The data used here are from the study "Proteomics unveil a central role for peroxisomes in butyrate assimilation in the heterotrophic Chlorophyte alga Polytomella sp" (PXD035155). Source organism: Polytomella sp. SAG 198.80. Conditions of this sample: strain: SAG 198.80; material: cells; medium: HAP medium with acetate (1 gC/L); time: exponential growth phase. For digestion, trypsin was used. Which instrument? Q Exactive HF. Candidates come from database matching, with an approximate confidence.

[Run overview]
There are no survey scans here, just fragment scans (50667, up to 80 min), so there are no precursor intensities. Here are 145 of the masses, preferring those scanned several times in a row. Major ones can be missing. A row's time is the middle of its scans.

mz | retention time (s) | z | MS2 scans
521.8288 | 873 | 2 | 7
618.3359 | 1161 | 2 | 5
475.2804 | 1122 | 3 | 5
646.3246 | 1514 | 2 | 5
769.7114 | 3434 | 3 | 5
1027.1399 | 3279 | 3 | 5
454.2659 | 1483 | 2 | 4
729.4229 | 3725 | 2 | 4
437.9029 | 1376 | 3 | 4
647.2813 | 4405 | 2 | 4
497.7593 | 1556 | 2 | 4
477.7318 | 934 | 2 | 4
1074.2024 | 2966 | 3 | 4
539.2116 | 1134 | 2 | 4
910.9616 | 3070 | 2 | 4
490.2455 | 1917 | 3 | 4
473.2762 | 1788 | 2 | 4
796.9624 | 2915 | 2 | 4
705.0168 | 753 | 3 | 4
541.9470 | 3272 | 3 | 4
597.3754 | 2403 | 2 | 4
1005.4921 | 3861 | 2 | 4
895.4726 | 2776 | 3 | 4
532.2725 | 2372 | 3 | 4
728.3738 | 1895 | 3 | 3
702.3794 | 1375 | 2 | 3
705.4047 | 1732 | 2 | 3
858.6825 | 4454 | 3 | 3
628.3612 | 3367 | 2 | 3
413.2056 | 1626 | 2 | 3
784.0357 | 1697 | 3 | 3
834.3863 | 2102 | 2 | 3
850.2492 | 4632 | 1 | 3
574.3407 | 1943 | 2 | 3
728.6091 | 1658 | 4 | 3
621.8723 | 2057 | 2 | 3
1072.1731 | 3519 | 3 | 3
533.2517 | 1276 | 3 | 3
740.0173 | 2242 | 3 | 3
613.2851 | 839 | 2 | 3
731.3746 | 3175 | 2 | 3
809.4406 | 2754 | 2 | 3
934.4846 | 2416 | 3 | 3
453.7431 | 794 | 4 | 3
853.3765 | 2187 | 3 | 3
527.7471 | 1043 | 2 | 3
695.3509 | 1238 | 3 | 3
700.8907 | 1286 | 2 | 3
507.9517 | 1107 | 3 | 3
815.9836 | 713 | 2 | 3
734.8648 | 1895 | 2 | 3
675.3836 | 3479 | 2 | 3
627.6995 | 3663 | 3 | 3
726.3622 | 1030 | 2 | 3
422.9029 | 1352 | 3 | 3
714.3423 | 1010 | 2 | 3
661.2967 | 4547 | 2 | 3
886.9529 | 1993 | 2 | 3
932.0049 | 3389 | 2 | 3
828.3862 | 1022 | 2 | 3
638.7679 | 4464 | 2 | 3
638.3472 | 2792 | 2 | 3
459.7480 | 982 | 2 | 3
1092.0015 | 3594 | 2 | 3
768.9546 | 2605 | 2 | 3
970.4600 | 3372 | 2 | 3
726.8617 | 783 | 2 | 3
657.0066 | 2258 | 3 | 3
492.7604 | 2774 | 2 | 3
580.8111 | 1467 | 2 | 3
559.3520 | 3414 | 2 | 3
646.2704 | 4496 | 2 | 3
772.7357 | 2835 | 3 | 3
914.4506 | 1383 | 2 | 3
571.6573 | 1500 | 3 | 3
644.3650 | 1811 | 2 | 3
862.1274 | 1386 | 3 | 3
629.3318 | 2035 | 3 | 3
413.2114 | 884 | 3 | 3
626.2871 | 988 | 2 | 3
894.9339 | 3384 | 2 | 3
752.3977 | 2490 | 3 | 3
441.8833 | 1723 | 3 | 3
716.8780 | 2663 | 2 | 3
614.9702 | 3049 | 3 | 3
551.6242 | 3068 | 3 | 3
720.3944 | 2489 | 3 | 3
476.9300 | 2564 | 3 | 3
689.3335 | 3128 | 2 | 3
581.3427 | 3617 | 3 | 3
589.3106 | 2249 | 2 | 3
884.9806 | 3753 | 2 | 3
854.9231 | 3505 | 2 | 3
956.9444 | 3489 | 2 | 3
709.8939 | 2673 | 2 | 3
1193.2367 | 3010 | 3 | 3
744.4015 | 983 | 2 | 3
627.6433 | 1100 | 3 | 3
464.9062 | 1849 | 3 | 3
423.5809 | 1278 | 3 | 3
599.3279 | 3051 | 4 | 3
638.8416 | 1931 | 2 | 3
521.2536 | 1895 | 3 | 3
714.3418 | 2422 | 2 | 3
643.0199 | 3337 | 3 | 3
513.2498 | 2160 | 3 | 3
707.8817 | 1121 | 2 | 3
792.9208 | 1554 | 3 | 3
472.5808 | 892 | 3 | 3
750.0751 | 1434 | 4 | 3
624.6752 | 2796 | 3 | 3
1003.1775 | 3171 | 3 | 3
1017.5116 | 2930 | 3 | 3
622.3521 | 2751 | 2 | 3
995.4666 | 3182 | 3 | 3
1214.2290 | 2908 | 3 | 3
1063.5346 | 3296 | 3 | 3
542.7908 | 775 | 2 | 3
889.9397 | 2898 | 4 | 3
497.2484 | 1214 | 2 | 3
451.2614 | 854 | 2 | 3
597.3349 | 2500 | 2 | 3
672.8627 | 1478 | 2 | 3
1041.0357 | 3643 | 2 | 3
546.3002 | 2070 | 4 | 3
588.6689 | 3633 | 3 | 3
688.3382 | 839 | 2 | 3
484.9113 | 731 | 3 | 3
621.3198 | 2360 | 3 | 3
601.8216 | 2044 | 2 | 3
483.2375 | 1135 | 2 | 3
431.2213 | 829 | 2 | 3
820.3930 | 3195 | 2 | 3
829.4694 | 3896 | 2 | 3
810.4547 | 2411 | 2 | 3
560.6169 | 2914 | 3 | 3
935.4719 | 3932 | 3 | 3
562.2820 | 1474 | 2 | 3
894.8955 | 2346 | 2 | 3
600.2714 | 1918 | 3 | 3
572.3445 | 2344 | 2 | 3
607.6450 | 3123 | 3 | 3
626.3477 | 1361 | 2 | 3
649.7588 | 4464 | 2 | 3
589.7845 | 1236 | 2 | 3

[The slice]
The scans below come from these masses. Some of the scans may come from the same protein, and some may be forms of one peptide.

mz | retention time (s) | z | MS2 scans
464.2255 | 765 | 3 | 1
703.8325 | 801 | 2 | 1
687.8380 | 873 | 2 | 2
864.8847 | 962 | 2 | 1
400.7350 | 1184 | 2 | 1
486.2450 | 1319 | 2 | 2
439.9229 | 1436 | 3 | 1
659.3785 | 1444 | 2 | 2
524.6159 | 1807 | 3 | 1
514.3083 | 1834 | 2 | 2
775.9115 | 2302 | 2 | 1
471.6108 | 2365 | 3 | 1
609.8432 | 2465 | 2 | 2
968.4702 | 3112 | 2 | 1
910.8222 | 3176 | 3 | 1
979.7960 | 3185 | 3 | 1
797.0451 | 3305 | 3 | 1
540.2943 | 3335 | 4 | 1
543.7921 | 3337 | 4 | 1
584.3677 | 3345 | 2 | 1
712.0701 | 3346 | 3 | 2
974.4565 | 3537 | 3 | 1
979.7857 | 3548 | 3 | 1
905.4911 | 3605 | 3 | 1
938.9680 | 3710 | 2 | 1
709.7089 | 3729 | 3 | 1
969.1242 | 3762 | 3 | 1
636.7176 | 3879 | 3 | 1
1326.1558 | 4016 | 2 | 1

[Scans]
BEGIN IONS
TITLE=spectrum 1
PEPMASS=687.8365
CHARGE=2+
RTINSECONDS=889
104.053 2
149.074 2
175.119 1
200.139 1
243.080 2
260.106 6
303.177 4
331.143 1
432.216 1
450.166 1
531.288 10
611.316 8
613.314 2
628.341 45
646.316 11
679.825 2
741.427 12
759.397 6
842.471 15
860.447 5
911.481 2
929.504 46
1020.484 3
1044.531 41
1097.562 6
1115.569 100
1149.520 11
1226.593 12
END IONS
Shortlist:
  MQADSTLPVEQR	secure, 99%
From: Uncharacterized protein (PPAR00522_LOCUS8147, A0A6U0UXS4, Polytomella parva)
Fragment annotation: y10 at 1115.569 | y8 at 929.504 | y5 at 628.341 | y9 at 1044.531 | y7 at 842.471 | y6 at 741.427 | y11-NH3 at 1226.593 | y4 at 531.288 | y5-NH3 at 611.316 | y10-H2O at 1097.562 | b2 at 260.106 | y2 at 303.177 | b2-NH3 at 243.080 | y11-H2O^2+ at 613.314 | immonium M at 104.053 | y1 at 175.119 | y3 at 432.216 | b3 at 331.143

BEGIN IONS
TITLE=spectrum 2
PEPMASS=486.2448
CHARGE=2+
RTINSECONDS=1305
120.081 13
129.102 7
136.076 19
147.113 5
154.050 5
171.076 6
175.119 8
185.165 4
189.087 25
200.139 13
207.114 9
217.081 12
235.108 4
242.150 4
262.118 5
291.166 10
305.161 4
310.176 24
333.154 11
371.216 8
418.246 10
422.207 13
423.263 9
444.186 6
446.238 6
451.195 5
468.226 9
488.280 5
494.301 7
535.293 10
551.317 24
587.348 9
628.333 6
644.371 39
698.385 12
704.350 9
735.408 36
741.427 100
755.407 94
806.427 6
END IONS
Shortlist:
  SEGFGALYK	secure, 99%
From: Uncharacterized protein (PPAR00522_LOCUS8147, A0A6U0UXS4, Polytomella parva)
Fragment annotation: y7 at 755.407 | a2 at 189.087 | y5 at 551.317 | y2 at 310.176 | immonium Y at 136.076 | immonium F at 120.081 | b2 at 217.081 | y6 at 698.385 | internal-GFGA at 333.154 | y3 at 423.263 | y4 at 494.301 | y1-H2O at 129.102 | internal-GFG at 262.118 | y1 at 147.113 | internal-GAL at 242.150

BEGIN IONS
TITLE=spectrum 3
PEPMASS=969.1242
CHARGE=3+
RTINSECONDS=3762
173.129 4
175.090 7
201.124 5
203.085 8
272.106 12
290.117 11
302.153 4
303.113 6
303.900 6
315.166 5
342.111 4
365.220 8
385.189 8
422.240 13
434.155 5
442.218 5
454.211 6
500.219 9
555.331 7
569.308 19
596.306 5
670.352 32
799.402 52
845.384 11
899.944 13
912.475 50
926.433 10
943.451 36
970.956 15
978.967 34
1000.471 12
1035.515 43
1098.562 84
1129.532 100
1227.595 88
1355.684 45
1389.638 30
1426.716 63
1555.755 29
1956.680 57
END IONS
Shortlist:
  AMSLNMGMLASNEEAKEWIETFGFAK	secure, 99%
From: Uncharacterized protein (PPAR00522_LOCUS8147, A0A6U0UXS4, Polytomella parva)
Fragment annotation: y20^2+ at 1129.532 | y10 at 1227.595 | y9 at 1098.562 | y12 at 1426.716 | y7 at 799.402 | y8 at 912.475 | y11 at 1355.684 | y18^2+ at 1035.515 | y16^2+ at 943.451 | y17^2+ at 978.967 | y6 at 670.352 | y13 at 1555.755 | y5 at 569.308 | y4 at 422.240 | y15^2+ at 899.944 | b3-H2O at 272.106 | b3 at 290.117 | b5-NH3 at 500.219 | y3 at 365.220 | b2 at 203.085 | b4-H2O at 385.189 | a2 at 175.090 | internal-NMG at 303.113 | y2-NH3 at 201.124 | internal-NMGM at 434.155 | internal-SLN at 315.166 | internal-GML at 302.153

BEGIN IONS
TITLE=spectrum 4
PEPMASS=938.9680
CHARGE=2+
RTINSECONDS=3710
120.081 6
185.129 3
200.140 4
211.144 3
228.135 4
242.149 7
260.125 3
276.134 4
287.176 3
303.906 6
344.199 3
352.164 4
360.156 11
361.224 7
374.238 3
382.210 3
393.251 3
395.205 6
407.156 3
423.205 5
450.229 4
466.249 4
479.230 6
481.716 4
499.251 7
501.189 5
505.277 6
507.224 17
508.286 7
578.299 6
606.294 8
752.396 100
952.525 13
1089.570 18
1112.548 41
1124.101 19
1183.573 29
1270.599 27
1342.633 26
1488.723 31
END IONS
Shortlist:
  IAGFFASAC[+57.0215]SLPFDFVK	secure, 99%
From: Uncharacterized protein (PPAR00522_LOCUS8147, A0A6U0UXS4, Polytomella parva)
Fragment annotation: y6 at 752.396 | y9 at 1112.548 | y13 at 1488.723 | y10 at 1183.573 | y11 at 1270.599 | internal-PFDF at 507.224 | y8 at 952.525 | internal-PFD at 360.156 | internal-PFDFV at 606.294 | y4 at 508.286 | b3 at 242.149 | immonium F at 120.081 | internal-AGFF at 423.205 | internal-GFF at 352.164 | internal-AGF at 276.134 | y3 at 393.251 | internal-LP at 211.144 | b2 at 185.129

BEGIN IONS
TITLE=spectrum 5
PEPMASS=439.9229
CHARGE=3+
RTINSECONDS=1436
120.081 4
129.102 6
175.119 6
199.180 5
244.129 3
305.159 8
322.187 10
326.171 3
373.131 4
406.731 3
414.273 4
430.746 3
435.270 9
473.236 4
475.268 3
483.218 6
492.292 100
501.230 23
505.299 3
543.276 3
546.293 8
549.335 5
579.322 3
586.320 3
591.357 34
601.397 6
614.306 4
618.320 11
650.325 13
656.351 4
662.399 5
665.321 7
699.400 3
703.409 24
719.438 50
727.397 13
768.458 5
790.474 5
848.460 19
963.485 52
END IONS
Shortlist:
  IIKDEGAVGLFR	secure, 99%
From: Uncharacterized protein (PPAR00522_LOCUS8147, A0A6U0UXS4, Polytomella parva)
Fragment annotation: y4 at 492.292 | y9 at 963.485 | y5 at 591.357 | y8 at 848.460 | b7 at 727.397 | y2 at 322.187 | y3 at 435.270 | y10^2+ at 546.293 | y2-NH3 at 305.159 | y1 at 175.119 | y6 at 662.399 | a2 at 199.180 | y9-H2O^2+ at 473.236 | immonium F at 120.081 | internal-DEGA at 373.131 | a7 at 699.400 | y4-NH3 at 475.268 | internal-KD at 244.129

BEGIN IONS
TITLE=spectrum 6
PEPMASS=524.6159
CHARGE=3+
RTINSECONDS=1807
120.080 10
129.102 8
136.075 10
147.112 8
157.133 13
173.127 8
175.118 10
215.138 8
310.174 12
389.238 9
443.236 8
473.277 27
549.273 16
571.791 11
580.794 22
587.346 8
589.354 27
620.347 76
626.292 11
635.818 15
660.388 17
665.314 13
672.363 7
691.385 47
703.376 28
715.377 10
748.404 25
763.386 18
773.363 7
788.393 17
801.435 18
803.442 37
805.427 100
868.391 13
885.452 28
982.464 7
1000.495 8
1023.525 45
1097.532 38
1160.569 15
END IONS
Shortlist:
  ALVQHSEFASILEK	probable, 90%
From: Uncharacterized protein (PPAR00522_LOCUS17732, A0A7S0VF92, Polytomella parva)
Fragment annotation: y9 at 1023.525 | y5 at 589.354 | y10^2+ at 580.794 | y6 at 660.388 | y11-H2O^2+ at 635.818 | y10 at 1160.569 | a2 at 157.133 | y10-H2O^2+ at 571.791 | immonium F at 120.080 | y3 at 389.238 | y1 at 147.112 | y1-H2O at 129.102

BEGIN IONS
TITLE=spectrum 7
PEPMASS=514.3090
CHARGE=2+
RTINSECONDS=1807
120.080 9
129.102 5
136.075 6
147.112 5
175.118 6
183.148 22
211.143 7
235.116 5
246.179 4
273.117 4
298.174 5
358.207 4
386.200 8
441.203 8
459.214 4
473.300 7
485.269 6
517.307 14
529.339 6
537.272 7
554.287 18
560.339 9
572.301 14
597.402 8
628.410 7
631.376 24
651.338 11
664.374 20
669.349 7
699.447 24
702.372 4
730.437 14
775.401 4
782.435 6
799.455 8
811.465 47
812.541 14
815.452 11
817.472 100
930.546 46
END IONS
Shortlist:
  PLSVASNIVK	secure, 99%
From: Uncharacterized protein (PPAR00522_LOCUS8147, A0A6U0UXS4, Polytomella parva)
Fragment annotation: y8 at 817.472 | y9 at 930.546 | y6 at 631.376 | a2 at 183.148 | y7 at 730.437 | b7-H2O at 651.338 | y5 at 560.339 | y8-H2O at 799.455 | internal-ASNI at 386.200 | b2 at 211.143 | y4 at 473.300 | b7 at 669.349 | b8 at 782.435 | y1 at 147.112 | b3 at 298.174 | y1-H2O at 129.102 | y2 at 246.179 | internal-ASN at 273.117

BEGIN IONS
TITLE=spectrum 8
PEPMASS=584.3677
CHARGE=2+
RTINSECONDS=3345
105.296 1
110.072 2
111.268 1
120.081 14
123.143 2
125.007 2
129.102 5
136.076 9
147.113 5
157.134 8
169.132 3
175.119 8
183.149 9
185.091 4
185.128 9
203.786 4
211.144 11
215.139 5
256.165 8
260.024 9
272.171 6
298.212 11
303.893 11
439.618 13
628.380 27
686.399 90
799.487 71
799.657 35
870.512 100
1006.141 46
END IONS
Shortlist:
  ALLALGMILPR	secure, 99%
From: Uncharacterized protein (PPAR00522_LOCUS17732, A0A7S0VF92, Polytomella parva)
Fragment annotation: y8 at 870.512 | y6 at 686.399 | y7 at 799.487 | b3 at 298.212 | internal-LP at 211.144 | internal-LP-CO at 183.149 | b2 at 185.128 | a2 at 157.134 | y1 at 175.119 | y2 at 272.171

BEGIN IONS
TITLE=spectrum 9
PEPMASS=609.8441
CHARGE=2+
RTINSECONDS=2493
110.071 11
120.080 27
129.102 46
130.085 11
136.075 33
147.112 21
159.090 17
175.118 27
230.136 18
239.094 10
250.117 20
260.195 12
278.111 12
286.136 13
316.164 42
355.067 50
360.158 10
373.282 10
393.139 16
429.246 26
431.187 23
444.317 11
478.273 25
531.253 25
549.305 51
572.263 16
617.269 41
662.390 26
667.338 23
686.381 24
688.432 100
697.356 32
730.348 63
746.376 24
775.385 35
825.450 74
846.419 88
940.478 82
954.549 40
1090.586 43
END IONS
Shortlist:
  KTWDPFAIIK	secure, 99%
From: KRR1 small subunit processome component (PPAR00522_LOCUS1921, A0A7S0UKS7, Polytomella parva)
Fragment annotation: y6 at 688.432 | b7 at 846.419 | y1-H2O at 129.102 | y9 at 1090.586 | internal-PFA at 316.164 | b6 at 775.385 | immonium F at 120.080 | internal-PFAI at 429.246 | b4 at 531.253 | internal-DPFA at 431.187 | y1 at 147.112 | immonium W at 159.090 | y2 at 260.195 | y4 at 444.317 | y1-NH3 at 130.085 | y3 at 373.282
Apparently also in the isolation window: NYDYLAGVFR, 2+, precursor 609.30. Ions: y1 at 175.118 | b2 at 278.111 | b3 at 393.139 | y4 at 478.273 | y6 at 662.390 | y8 at 940.478

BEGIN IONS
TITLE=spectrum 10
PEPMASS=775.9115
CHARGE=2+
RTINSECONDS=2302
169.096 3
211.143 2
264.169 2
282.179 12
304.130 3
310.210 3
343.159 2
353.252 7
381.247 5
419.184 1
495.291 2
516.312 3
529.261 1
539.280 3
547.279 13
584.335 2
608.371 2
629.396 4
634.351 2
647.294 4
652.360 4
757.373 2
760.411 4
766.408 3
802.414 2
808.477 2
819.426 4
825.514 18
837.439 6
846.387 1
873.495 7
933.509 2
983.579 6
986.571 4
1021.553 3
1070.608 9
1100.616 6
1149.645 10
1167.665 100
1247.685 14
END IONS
Shortlist:
  M[+15.9949]GVFNIINEELKK	probable, 90%
From: Uncharacterized protein (PPAR00522_LOCUS8147, A0A6U0UXS4, Polytomella parva)
Fragment annotation: y10 at 1247.685 | y7 at 873.495 | y9 at 1100.616 | y8 at 986.571 | y6 at 760.411 | b3 at 304.130
Apparently also in the isolation window: APLVPSGTPVINALAK, 2+, precursor 774.46. Ions: b2 at 169.096 | b3 at 282.179 | b4 at 381.247 | y5 at 516.312 | y8 at 825.514 | y10 at 983.579 | y11 at 1070.608 | y12 at 1167.665

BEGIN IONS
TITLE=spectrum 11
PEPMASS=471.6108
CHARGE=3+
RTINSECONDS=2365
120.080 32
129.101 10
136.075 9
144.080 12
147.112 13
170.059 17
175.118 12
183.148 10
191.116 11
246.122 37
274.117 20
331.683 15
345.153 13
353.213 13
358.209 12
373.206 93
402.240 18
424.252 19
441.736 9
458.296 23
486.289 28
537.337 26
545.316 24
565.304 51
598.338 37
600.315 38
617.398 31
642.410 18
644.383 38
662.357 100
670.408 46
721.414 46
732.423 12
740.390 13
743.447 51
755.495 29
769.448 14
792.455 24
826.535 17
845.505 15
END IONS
Shortlist:
  LPAALALTPYVQR	secure, 99%
From: DUF1279 domain-containing protein (PPAR00522_LOCUS2482, A0A7S0URE8, Polytomella parva)
Fragment annotation: y5 at 662.357 | y6-H2O^2+ at 373.206 | y4 at 565.304 | b6 at 537.337 | internal-PAALA at 424.252 | y3 at 402.240 | y5^2+ at 331.683 | b4 at 353.213 | y1 at 175.118 | a2 at 183.148 | immonium Y at 136.075

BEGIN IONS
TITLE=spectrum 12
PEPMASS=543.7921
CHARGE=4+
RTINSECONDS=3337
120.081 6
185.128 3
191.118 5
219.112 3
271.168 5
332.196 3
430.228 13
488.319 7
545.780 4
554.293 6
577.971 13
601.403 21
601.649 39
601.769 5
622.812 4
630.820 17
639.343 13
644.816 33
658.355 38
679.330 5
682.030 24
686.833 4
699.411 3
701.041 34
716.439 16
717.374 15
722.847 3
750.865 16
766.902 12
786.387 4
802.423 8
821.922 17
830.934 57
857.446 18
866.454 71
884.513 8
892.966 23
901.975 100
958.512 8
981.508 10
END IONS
Shortlist: unassigned

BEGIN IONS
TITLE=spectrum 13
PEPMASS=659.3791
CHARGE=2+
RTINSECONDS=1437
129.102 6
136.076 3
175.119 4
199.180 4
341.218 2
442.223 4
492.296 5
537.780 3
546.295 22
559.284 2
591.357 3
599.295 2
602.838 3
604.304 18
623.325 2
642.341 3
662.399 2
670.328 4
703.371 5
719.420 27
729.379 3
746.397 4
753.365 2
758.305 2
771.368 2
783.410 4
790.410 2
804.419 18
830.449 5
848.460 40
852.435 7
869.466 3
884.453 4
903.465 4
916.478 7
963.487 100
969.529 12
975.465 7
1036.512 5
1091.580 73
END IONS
Same neutral mass as scan 5, in a different charge state and at about the same time. The peaks in common include scan 5's y1, y4, y5, y6, y8, y9 and y10^2+.
Shortlist:
  IIKDEGAVGLFR	secure, 99%
From: Uncharacterized protein (PPAR00522_LOCUS8147, A0A6U0UXS4, Polytomella parva)
Fragment annotation: y9 at 963.487 | y10 at 1091.580 | y8 at 848.460 | y7 at 719.420 | y10^2+ at 546.295 | y8-H2O at 830.449 | y4 at 492.296 | y1 at 175.119 | a2 at 199.180 | y5 at 591.357 | y10-NH3^2+ at 537.780 | y11^2+ at 602.838 | y6 at 662.399 | internal-AVGL at 341.218

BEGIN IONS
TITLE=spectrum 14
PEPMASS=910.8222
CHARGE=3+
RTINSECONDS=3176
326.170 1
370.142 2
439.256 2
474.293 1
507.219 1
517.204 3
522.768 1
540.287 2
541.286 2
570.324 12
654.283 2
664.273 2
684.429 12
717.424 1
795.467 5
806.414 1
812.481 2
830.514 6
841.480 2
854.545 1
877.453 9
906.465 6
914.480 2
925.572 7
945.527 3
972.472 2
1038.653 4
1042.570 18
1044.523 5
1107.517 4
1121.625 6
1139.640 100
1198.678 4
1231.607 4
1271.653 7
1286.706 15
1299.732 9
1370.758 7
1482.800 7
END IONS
Shortlist:
  AAKPFVNGGLSGM[+15.9949]LATC[+57.0215]IIQPIDLVK picked at isotope +1	uncertain, 60%
  AAKPFVN[+0.9840]GGLSGM[+15.9949]LATC[+57.0215]IIQPIDLVK	outside chance, 30%
A deamidated peptide is hard to tell from a heavier isotope of the unmodified one.
From: Uncharacterized protein (PPAR00522_LOCUS8147, A0A6U0UXS4, Polytomella parva)
Fragment annotation, taking the likeliest candidate: b11 at 1042.570 | y6 at 684.429 | y11 at 1299.732 | y12 at 1370.758 | y8 at 925.572 | y7-NH3 at 795.467 | y10 at 1198.678 | y9 at 1038.653 | b12-H2O^2+ at 541.286 | y7 at 812.481 | internal-PIDL at 439.256 | internal-PID at 326.170 | y4 at 474.293

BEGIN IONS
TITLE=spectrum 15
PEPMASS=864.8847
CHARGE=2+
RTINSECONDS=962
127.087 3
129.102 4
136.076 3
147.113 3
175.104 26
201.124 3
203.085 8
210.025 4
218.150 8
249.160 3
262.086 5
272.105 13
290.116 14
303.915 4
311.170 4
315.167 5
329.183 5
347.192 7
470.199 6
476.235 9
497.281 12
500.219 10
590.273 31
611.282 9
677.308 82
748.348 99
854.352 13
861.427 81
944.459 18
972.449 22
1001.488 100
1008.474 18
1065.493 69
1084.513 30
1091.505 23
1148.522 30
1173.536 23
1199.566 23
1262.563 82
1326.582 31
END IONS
Shortlist:
  AMSLNM[+15.9949]GM[+15.9949]LASNEEAK	secure, 99%
From: Uncharacterized protein (PPAR00522_LOCUS8147, A0A6U0UXS4, Polytomella parva)
Fragment annotation: y10-CH4SO at 1001.488 | y7 at 748.348 | y12-CH4SO at 1262.563 | y6 at 677.308 | y8 at 861.427 | y10 at 1065.493 | y5 at 590.273 | y12 at 1326.582 | y11-CH4SO at 1148.522 | y9 at 1008.474 | b3 at 290.116 | b3-H2O at 272.105 | b5-NH3 at 500.219 | y4 at 476.235 | y2 at 218.150 | b2 at 203.085 | y3 at 347.192 | y3-H2O at 329.183 | internal-NM[+15.9949] at 262.086 | internal-SLN at 315.167 | y1-H2O at 129.102 | y2-NH3 at 201.124 | y1 at 147.113

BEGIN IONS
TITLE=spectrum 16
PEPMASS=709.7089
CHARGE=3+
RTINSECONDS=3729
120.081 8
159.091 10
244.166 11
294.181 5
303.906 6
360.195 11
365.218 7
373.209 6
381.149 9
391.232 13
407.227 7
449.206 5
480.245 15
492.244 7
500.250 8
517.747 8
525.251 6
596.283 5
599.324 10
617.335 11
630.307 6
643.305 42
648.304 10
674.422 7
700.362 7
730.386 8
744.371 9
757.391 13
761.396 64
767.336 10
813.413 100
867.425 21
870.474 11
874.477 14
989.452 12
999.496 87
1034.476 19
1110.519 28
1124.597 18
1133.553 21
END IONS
Shortlist:
  EHNPIGLLEESSFAVLFPK	probable, 90%
From: KRR1 small subunit processome component (PPAR00522_LOCUS1921, A0A7S0UKS7, Polytomella parva)
Fragment annotation: b7 at 761.396 | y10 at 1124.597 | b8 at 874.477 | y3 at 391.232 | y2 at 244.166 | b6 at 648.304 | b3 at 381.149 | b7-NH3 at 744.371 | immonium F at 120.081 | y6 at 674.422 | b6-H2O at 630.307

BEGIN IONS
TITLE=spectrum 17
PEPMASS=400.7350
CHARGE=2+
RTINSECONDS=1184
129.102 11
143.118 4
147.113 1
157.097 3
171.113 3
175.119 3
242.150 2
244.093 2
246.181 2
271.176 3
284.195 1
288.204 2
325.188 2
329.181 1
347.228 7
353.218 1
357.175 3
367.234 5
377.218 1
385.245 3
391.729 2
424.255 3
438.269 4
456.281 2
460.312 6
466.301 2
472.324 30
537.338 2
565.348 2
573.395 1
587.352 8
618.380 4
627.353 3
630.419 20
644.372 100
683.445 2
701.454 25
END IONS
Shortlist:
  GVGDALLR	probable, 90%
From: Uncharacterized protein (PPAR00522_LOCUS8147, A0A6U0UXS4, Polytomella parva)
Fragment annotation: y6 at 644.372 | y4 at 472.324 | a2 at 129.102 | y5 at 587.352 | y1 at 175.119 | y2-NH3 at 271.176 | internal-GDAL at 357.175 | b2 at 157.097 | internal-GDA at 244.093 | precursor-H2O^2+ at 391.729 | y2 at 288.204
Apparently also in the isolation window: VAGILTVK, 2+, precursor 400.77. Ions: y1 at 147.113 | b2 at 171.113 | y2 at 246.181 | y3 at 347.228 | y4 at 460.312 | y5 at 573.395 | y6 at 630.419 | y7 at 701.454

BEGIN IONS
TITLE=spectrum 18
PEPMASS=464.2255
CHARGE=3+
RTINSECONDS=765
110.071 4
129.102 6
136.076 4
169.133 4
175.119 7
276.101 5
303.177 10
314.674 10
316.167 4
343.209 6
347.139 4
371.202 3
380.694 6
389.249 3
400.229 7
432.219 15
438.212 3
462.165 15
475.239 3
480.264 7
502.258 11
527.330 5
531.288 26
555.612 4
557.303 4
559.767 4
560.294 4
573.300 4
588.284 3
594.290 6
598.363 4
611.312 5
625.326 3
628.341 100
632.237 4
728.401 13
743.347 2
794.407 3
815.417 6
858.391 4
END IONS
Relative to scan 1, this peptide measures about 16.00 Da heavier. Shared peaks include that scan's y1, y2, y3, y4 and y5. Moved by the same mass: scan 1's b2 to 276.101, b3 to 347.139.
Shortlist:
  M[+15.9949]QADSTLPVEQR	secure, 99%
From: Uncharacterized protein (PPAR00522_LOCUS8147, A0A6U0UXS4, Polytomella parva)
Fragment annotation: y5 at 628.341 | y4 at 531.288 | y3 at 432.219 | b4 at 462.165 | y5^2+ at 314.674 | y2 at 303.177 | y1 at 175.119 | b2 at 276.101 | y5-NH3 at 611.312 | b3 at 347.139 | b6-H2O at 632.237

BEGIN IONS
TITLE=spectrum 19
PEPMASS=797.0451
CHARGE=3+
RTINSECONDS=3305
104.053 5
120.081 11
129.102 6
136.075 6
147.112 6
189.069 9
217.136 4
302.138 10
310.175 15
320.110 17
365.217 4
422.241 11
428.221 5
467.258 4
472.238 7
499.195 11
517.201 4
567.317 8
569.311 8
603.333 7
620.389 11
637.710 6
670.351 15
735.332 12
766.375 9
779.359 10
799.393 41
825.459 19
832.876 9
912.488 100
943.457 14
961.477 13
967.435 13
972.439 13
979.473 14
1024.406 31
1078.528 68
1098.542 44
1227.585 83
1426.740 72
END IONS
Relative to scan 3, the neutral mass is about 516.24 Da lighter. Recurring here: that scan's y5, y6, y7, y8, y9, y10, y12 and y16^2+.
Shortlist:
  MGMLASNEEAKEWIETFGFAK	secure, 99%
From: Uncharacterized protein (PPAR00522_LOCUS8147, A0A6U0UXS4, Polytomella parva)
Fragment annotation: y8 at 912.488 | y10 at 1227.585 | y12 at 1426.740 | y9 at 1098.542 | y7 at 799.393 | b3 at 320.110 | y6 at 670.351 | y16^2+ at 943.457 | immonium F at 120.081 | y4 at 422.241 | b2 at 189.069 | y5 at 569.311 | y1-H2O at 129.102 | y1 at 147.112 | immonium M at 104.053 | y3 at 365.217

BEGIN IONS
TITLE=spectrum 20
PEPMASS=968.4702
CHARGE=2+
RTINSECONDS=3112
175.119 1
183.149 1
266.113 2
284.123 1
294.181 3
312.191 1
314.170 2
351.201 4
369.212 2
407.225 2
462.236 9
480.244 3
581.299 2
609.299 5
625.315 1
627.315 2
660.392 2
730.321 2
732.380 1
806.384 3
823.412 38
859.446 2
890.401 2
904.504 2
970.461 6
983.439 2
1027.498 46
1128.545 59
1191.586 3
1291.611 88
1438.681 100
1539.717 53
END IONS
Shortlist:
  EGPLTFYTGFPTYC[+71.0371]IR	favoured, 70%
From: Uncharacterized protein (PPAR00522_LOCUS8147, A0A6U0UXS4, Polytomella parva), if the peptide is right
Fragment annotation: y11 at 1438.681 | y10 at 1291.611 | y9 at 1128.545 | y12 at 1539.717 | y8 at 1027.498 | y6 at 823.412 | y6-NH3 at 806.384 | b5-H2O at 480.244 | internal-PLT-H2O at 294.181 | b3-H2O at 266.113 | internal-GPLT at 369.212 | b6-H2O at 627.315 | y4 at 625.315 | b3 at 284.123 | y1 at 175.119 | internal-PLT at 312.191

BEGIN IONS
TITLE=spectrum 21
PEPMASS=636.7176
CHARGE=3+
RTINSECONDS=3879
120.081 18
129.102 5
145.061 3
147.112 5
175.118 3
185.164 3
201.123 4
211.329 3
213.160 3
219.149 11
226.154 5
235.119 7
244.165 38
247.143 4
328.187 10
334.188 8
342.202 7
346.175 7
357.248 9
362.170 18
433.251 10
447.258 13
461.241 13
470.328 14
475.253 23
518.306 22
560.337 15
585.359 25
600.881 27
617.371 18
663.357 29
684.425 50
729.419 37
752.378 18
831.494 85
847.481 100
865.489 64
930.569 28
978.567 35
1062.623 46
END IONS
Shortlist:
  IAPHVVFTLVFVDLLPK	secure, 99%
From: Uncharacterized protein (PPAR00522_LOCUS8147, A0A6U0UXS4, Polytomella parva)
Fragment annotation: b8-H2O at 847.481 | y7 at 831.494 | b8 at 865.489 | y6 at 684.425 | y2 at 244.165 | b9 at 978.567 | y8 at 930.569 | y5 at 585.359 | internal-FVDL at 475.253 | b5 at 518.306 | b6 at 617.371 | internal-FVD at 362.170 | immonium F at 120.081 | y4 at 470.328 | internal-VVFT at 447.258 | internal-VFVD at 461.241 | internal-VF-CO at 219.149 | internal-VDL at 328.187 | b8^2+ at 433.251 | y3 at 357.248 | internal-PHV at 334.188 | internal-PH at 235.119 | internal-DLL at 342.202 | y1-H2O at 129.102 | y1 at 147.112 | y2-H2O at 226.154 | internal-VF at 247.143 | internal-LV at 213.160 | internal-LV-CO at 185.164

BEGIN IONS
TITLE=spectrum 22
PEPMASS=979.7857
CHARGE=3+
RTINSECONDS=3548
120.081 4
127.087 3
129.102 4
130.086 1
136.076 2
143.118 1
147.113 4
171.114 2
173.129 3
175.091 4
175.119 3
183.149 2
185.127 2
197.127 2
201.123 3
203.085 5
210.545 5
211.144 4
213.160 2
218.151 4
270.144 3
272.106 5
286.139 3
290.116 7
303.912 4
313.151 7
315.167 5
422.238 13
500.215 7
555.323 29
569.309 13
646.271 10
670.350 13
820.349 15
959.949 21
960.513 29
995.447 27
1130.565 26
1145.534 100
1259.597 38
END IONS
Shortlist:
  AMSLNMGMLASNEEAKEW[+31.9898]IETFGFAK	outside chance, 35%
From: Uncharacterized protein (PPAR00522_LOCUS8147, A0A6U0UXS4, Polytomella parva), if the peptide is right
Fragment annotation: y20^2+ at 1145.534 | y10 at 1259.597 | y9 at 1130.565 | y4 at 422.238 | y5 at 569.309 | y6 at 670.350 | b3 at 290.116 | b5-NH3 at 500.215 | b3-H2O at 272.106 | b2 at 203.085 | internal-SLN at 315.167 | a2 at 175.091 | y1-H2O at 129.102 | y2 at 218.151 | immonium F at 120.081 | y1 at 147.113 | y2-NH3 at 201.123 | internal-LA at 185.127 | y1-NH3 at 130.086

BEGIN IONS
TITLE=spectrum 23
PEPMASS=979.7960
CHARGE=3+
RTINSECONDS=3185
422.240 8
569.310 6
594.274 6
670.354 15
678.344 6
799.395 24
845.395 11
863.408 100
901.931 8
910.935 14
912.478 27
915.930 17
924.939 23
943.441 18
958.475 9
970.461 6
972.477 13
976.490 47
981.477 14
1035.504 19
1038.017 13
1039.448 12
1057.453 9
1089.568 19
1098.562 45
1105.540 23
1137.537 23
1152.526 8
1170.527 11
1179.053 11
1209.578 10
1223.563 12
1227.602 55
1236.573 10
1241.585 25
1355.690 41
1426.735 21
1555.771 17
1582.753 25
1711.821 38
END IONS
Against scan 3, the neutral mass is about 32.02 Da heavier. The peaks in common include scan 3's y8, y9, y10, y11, y12, y13, y16^2+ and y18^2+.
Shortlist:
  AMSLNM[+15.9949]GM[+15.9949]LASNEEAKEWIETFGFAK	uncertain, 60%
  AM[+15.9949]SLNMGM[+15.9949]LASNEEAKEWIETFGFAK	outside chance, 35%
Too few site-determining ions to place the modification firmly.
From: Uncharacterized protein (PPAR00522_LOCUS8147, A0A6U0UXS4, Polytomella parva)
Fragment annotation, taking the likeliest candidate: y10 at 1227.602 | y9 at 1098.562 | y11 at 1355.690 | y8 at 912.478 | y7 at 799.395 | y20-CH4SO^2+ at 1105.540 | y20^2+ at 1137.537 | y12 at 1426.735 | y18^2+ at 1035.504 | y16^2+ at 943.441 | y13 at 1555.771 | y6 at 670.354 | y10-H2O at 1209.578 | y4 at 422.240 | y5 at 569.310 | y17-NH3^2+ at 970.461 | y11^2+ at 678.344
Apparently also in the isolation window: ELSETC[+57.0215]HSILALLDEHLIPTASSGESK, 3+, precursor 979.82. Ions: y6 at 594.274 | y9 at 863.408 | y10 at 976.490 | b9 at 1057.453 | y11 at 1089.568 | b11 at 1241.585 | b15 at 1711.821

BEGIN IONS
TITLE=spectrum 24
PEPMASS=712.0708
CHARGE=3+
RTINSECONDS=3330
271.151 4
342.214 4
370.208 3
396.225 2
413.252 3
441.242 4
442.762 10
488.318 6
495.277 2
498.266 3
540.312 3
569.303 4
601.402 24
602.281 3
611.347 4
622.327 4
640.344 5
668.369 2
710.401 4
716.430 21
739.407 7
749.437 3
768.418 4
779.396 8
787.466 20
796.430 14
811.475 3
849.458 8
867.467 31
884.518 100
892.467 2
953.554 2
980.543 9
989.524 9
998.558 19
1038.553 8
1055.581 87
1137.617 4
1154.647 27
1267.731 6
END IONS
Shortlist:
  AGAGLAAGAVGALVGNPADLSLIR	secure, 99%
From: Uncharacterized protein (PPAR00522_LOCUS8147, A0A6U0UXS4, Polytomella parva)
Fragment annotation: y8 at 884.518 | y10 at 1055.581 | b12 at 867.467 | y11 at 1154.647 | y5 at 601.402 | y6 at 716.430 | y7 at 787.466 | y9 at 998.558 | b11 at 796.430 | y8^2+ at 442.762 | b13 at 980.543 | b12-H2O at 849.458 | y10-NH3 at 1038.553 | b10 at 739.407 | y4 at 488.318 | y12 at 1267.731 | b9 at 640.344 | a5 at 342.214 | b8 at 569.303 | b6 at 441.242 | y11-NH3 at 1137.617 | b9-H2O at 622.327 | b5 at 370.208 | a6 at 413.252

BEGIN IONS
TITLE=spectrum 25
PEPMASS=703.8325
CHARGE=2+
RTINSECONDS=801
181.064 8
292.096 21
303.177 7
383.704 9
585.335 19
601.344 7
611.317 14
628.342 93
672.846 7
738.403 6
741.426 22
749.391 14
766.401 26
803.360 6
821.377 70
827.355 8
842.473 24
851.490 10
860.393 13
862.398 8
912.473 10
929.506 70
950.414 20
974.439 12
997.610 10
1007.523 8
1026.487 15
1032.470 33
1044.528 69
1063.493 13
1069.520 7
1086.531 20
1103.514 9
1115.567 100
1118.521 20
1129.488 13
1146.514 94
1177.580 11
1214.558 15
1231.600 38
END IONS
Against scan 1, this peptide measures about 31.99 Da heavier. The peaks in common include that scan's y2, y5, y6, y7, y8, y9 and y10. Shifted by that mass: that scan's b2 to 292.096.
Shortlist:
  M[+31.9898]QADSTLPVEQR	probable, 85%
From: Uncharacterized protein (PPAR00522_LOCUS8147, A0A6U0UXS4, Polytomella parva)
Fragment annotation: y10 at 1115.567 | y5 at 628.342 | y8 at 929.506 | y9 at 1044.528 | y7 at 842.473 | y6 at 741.426 | b2 at 292.096 | y5-NH3 at 611.317 | y8-NH3 at 912.473 | y2 at 303.177

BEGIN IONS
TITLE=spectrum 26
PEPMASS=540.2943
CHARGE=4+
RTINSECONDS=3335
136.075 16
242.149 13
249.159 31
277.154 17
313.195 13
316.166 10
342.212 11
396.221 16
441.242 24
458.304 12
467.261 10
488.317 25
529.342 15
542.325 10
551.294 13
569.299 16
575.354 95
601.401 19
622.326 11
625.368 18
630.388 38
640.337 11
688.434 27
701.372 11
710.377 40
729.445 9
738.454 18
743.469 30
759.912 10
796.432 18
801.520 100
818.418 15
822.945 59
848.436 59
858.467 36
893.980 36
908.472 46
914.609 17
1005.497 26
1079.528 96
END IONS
Shortlist:
  AGAGLAAGAVGALVGNPADLSLIR + an aluminium ion in place of three protons (+23.958 Da) (site open)	uncertain, 40%
From: Uncharacterized protein (PPAR00522_LOCUS8147, A0A6U0UXS4, Polytomella parva), if the peptide is right
Fragment annotation: y10 at 1079.528 | y8 at 908.472 | y14^2+ at 710.377 | y9-NH3 at 1005.497 | y4 at 488.317 | b6 at 441.242 | y5 at 601.401 | b11 at 796.432 | b8 at 569.299 | b8-H2O at 551.294 | internal-AGL at 242.149 | b9 at 640.337 | b9-H2O at 622.326 | y14-H2O^2+ at 701.372 | y15^2+ at 759.912

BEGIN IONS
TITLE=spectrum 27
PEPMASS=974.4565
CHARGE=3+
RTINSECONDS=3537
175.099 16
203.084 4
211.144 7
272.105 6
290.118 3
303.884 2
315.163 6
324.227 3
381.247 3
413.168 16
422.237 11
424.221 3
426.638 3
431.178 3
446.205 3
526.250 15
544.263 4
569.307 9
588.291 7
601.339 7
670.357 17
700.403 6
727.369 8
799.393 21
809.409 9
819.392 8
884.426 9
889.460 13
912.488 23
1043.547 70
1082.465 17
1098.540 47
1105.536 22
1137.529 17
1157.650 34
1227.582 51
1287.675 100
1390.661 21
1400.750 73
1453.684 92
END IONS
Compared with scan 3, the neutral mass is about 16.00 Da heavier. The peaks in common include that scan's b3, y4, y5, y6, y7, y8, y9 and y10. Shifted by that mass, divided by the ion's charge: that scan's y20^2+ to 1137.529.
Shortlist:
  AMSLNMGM[+15.9949]LASNEEAKEWIETFGFAK	probable, 85%
  AMSLNM[+15.9949]GMLASNEEAKEWIETFGFAK	outside chance, 5%
Too few site-determining ions to place the modification firmly.
From: Uncharacterized protein (PPAR00522_LOCUS8147, A0A6U0UXS4, Polytomella parva)
Fragment annotation, taking the likeliest candidate: y10 at 1227.582 | y9 at 1098.540 | y8 at 912.488 | y20-CH4SO^2+ at 1105.536 | y7 at 799.393 | y20^2+ at 1137.529 | y6 at 670.357 | y4 at 422.237 | y5 at 569.307 | internal-SLN at 315.163 | b3-H2O at 272.105 | b2 at 203.084 | internal-MSLN at 446.205 | b3 at 290.118

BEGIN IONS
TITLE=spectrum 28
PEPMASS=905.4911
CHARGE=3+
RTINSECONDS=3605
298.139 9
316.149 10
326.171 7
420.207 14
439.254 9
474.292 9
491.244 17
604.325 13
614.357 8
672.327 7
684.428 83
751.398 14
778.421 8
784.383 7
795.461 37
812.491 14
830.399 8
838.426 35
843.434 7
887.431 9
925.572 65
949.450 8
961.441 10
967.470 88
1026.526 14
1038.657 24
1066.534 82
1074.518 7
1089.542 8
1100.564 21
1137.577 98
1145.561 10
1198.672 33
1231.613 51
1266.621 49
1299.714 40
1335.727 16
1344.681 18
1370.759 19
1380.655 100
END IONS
Shortlist:
  AAKPFVN[+0.9840]GGLSGMLATC[+57.0215]IIQPIDLVK	probable, 85%
From: Uncharacterized protein (PPAR00522_LOCUS8147, A0A6U0UXS4, Polytomella parva)
Fragment annotation: y6 at 684.428 | y8 at 925.572 | b13 at 1231.613 | y11 at 1299.714 | y7-NH3 at 795.461 | y10 at 1198.672 | y9 at 1038.657 | b12 at 1100.564 | y12 at 1370.759 | b14 at 1344.681 | y7 at 812.491 | b11-NH3 at 1026.526 | internal-PIDL at 439.254 | y4 at 474.292 | b17-NH3^2+ at 830.399 | b6 at 614.357 | b9 at 843.434 | internal-PID at 326.171

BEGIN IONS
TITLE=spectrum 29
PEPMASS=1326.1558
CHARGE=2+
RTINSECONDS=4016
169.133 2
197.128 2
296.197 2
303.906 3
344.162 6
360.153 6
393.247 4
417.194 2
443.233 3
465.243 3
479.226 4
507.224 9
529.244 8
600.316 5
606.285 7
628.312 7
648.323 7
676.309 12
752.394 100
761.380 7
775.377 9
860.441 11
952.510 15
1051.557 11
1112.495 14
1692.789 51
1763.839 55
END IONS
Relative to scan 4, this peptide measures about 774.38 Da heavier. Shared peaks include scan 4's y3, y6 and y8.
Shortlist:
  VPVM[+15.9949]GGAFIAGFFASAC[+57.0215]SLPFDFVK	probable, 90%
From: Uncharacterized protein (PPAR00522_LOCUS8147, A0A6U0UXS4, Polytomella parva)
Fragment annotation: y6 at 752.394 | y16 at 1763.839 | y15 at 1692.789 | y8 at 952.510 | internal-PFDF at 507.224 | b8 at 775.377 | internal-PVM[+15.9949]GGA at 529.244 | b7 at 628.312 | internal-PFDFV at 606.285 | internal-PVM[+15.9949] at 344.162 | internal-PFD at 360.153 | a7 at 600.316 | y3 at 393.247 | b4 at 443.233 | b2 at 197.128 | b3 at 296.197 | a2 at 169.133

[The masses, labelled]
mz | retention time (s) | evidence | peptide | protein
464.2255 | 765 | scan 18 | M[+15.9949]QADSTLPVEQR | Uncharacterized protein (A0A6U0UXS4)
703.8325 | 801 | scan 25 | M[+31.9898]QADSTLPVEQR | Uncharacterized protein (A0A6U0UXS4)
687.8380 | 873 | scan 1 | MQADSTLPVEQR | Uncharacterized protein (A0A6U0UXS4)
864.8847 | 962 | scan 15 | AMSLNM[+15.9949]GM[+15.9949]LASNEEAK | Uncharacterized protein (A0A6U0UXS4)
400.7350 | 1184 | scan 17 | GVGDALLR | Uncharacterized protein (A0A6U0UXS4)
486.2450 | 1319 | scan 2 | SEGFGALYK | Uncharacterized protein (A0A6U0UXS4)
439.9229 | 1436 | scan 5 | IIKDEGAVGLFR | Uncharacterized protein (A0A6U0UXS4)
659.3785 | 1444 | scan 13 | IIKDEGAVGLFR | Uncharacterized protein (A0A6U0UXS4)
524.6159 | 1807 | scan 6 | ALVQHSEFASILEK | Uncharacterized protein (A0A7S0VF92)
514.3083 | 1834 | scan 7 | PLSVASNIVK | Uncharacterized protein (A0A6U0UXS4)
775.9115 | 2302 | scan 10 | M[+15.9949]GVFNIINEELKK | Uncharacterized protein (A0A6U0UXS4)
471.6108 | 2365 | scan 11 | LPAALALTPYVQR | DUF1279 domain-containing protein (A0A7S0URE8)
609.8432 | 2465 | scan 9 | KTWDPFAIIK | KRR1 small subunit processome component (A0A7S0UKS7)
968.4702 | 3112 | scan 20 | EGPLTFYTGFPTYC[+71.0371]IR (uncertain) | Uncharacterized protein (A0A6U0UXS4), if the peptide is right
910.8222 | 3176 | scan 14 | AAKPFVNGGLSGM[+15.9949]LATC[+57.0215]IIQPIDLVK picked at isotope +1 (uncertain) | Uncharacterized protein (A0A6U0UXS4)
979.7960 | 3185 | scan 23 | AMSLNM[+15.9949]GM[+15.9949]LASNEEAKEWIETFGFAK (site uncertain) | Uncharacterized protein (A0A6U0UXS4)
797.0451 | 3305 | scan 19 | MGMLASNEEAKEWIETFGFAK | Uncharacterized protein (A0A6U0UXS4)
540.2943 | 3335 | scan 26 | AGAGLAAGAVGALVGNPADLSLIR, carrying an aluminium ion in place of three protons (+23.958 Da) at an undetermined site (only a guess) | Uncharacterized protein (A0A6U0UXS4), if the peptide is right
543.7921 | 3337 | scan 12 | no label | -
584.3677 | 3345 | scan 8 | ALLALGMILPR | Uncharacterized protein (A0A7S0VF92)
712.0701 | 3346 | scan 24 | AGAGLAAGAVGALVGNPADLSLIR | Uncharacterized protein (A0A6U0UXS4)
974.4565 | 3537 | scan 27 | AMSLNMGM[+15.9949]LASNEEAKEWIETFGFAK (site uncertain) | Uncharacterized protein (A0A6U0UXS4)
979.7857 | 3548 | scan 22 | AMSLNMGMLASNEEAKEW[+31.9898]IETFGFAK (only a guess) | Uncharacterized protein (A0A6U0UXS4), if the peptide is right
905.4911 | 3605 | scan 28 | AAKPFVN[+0.9840]GGLSGMLATC[+57.0215]IIQPIDLVK | Uncharacterized protein (A0A6U0UXS4)
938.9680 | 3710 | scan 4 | IAGFFASAC[+57.0215]SLPFDFVK | Uncharacterized protein (A0A6U0UXS4)
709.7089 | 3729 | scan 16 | EHNPIGLLEESSFAVLFPK | KRR1 small subunit processome component (A0A7S0UKS7)
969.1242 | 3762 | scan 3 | AMSLNMGMLASNEEAKEWIETFGFAK | Uncharacterized protein (A0A6U0UXS4)
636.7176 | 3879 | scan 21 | IAPHVVFTLVFVDLLPK | Uncharacterized protein (A0A6U0UXS4)
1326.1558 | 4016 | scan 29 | VPVM[+15.9949]GGAFIAGFFASAC[+57.0215]SLPFDFVK | Uncharacterized protein (A0A6U0UXS4)

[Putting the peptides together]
- Scans 1, 2, 3, 4, 5, 7, 10, 13, 14, 15, 17, 18, 19, 21, 23, 24, 25, 27, 28 and 29: 14 peptides of Uncharacterized protein (PPAR00522_LOCUS8147, A0A6U0UXS4, Polytomella parva). These scans cover residues 13-38, 49-67, 84-96, 109-144, 149-168, 177-202, 206-230 and 276-292 of its 299 residues. Scans 20, 22 and 26 may belong here too.
- Scans 6 and 8: 2 peptides of Uncharacterized protein (PPAR00522_LOCUS17732, A0A7S0VF92, Polytomella parva). These scans cover residues 129-142 and 195-205 of its 265 residues.
- Scans 9 and 16: 2 peptides of KRR1 small subunit processome component (PPAR00522_LOCUS1921, A0A7S0UKS7, Polytomella parva). These scans cover residues 43-61 and 101-110 of its 338 residues.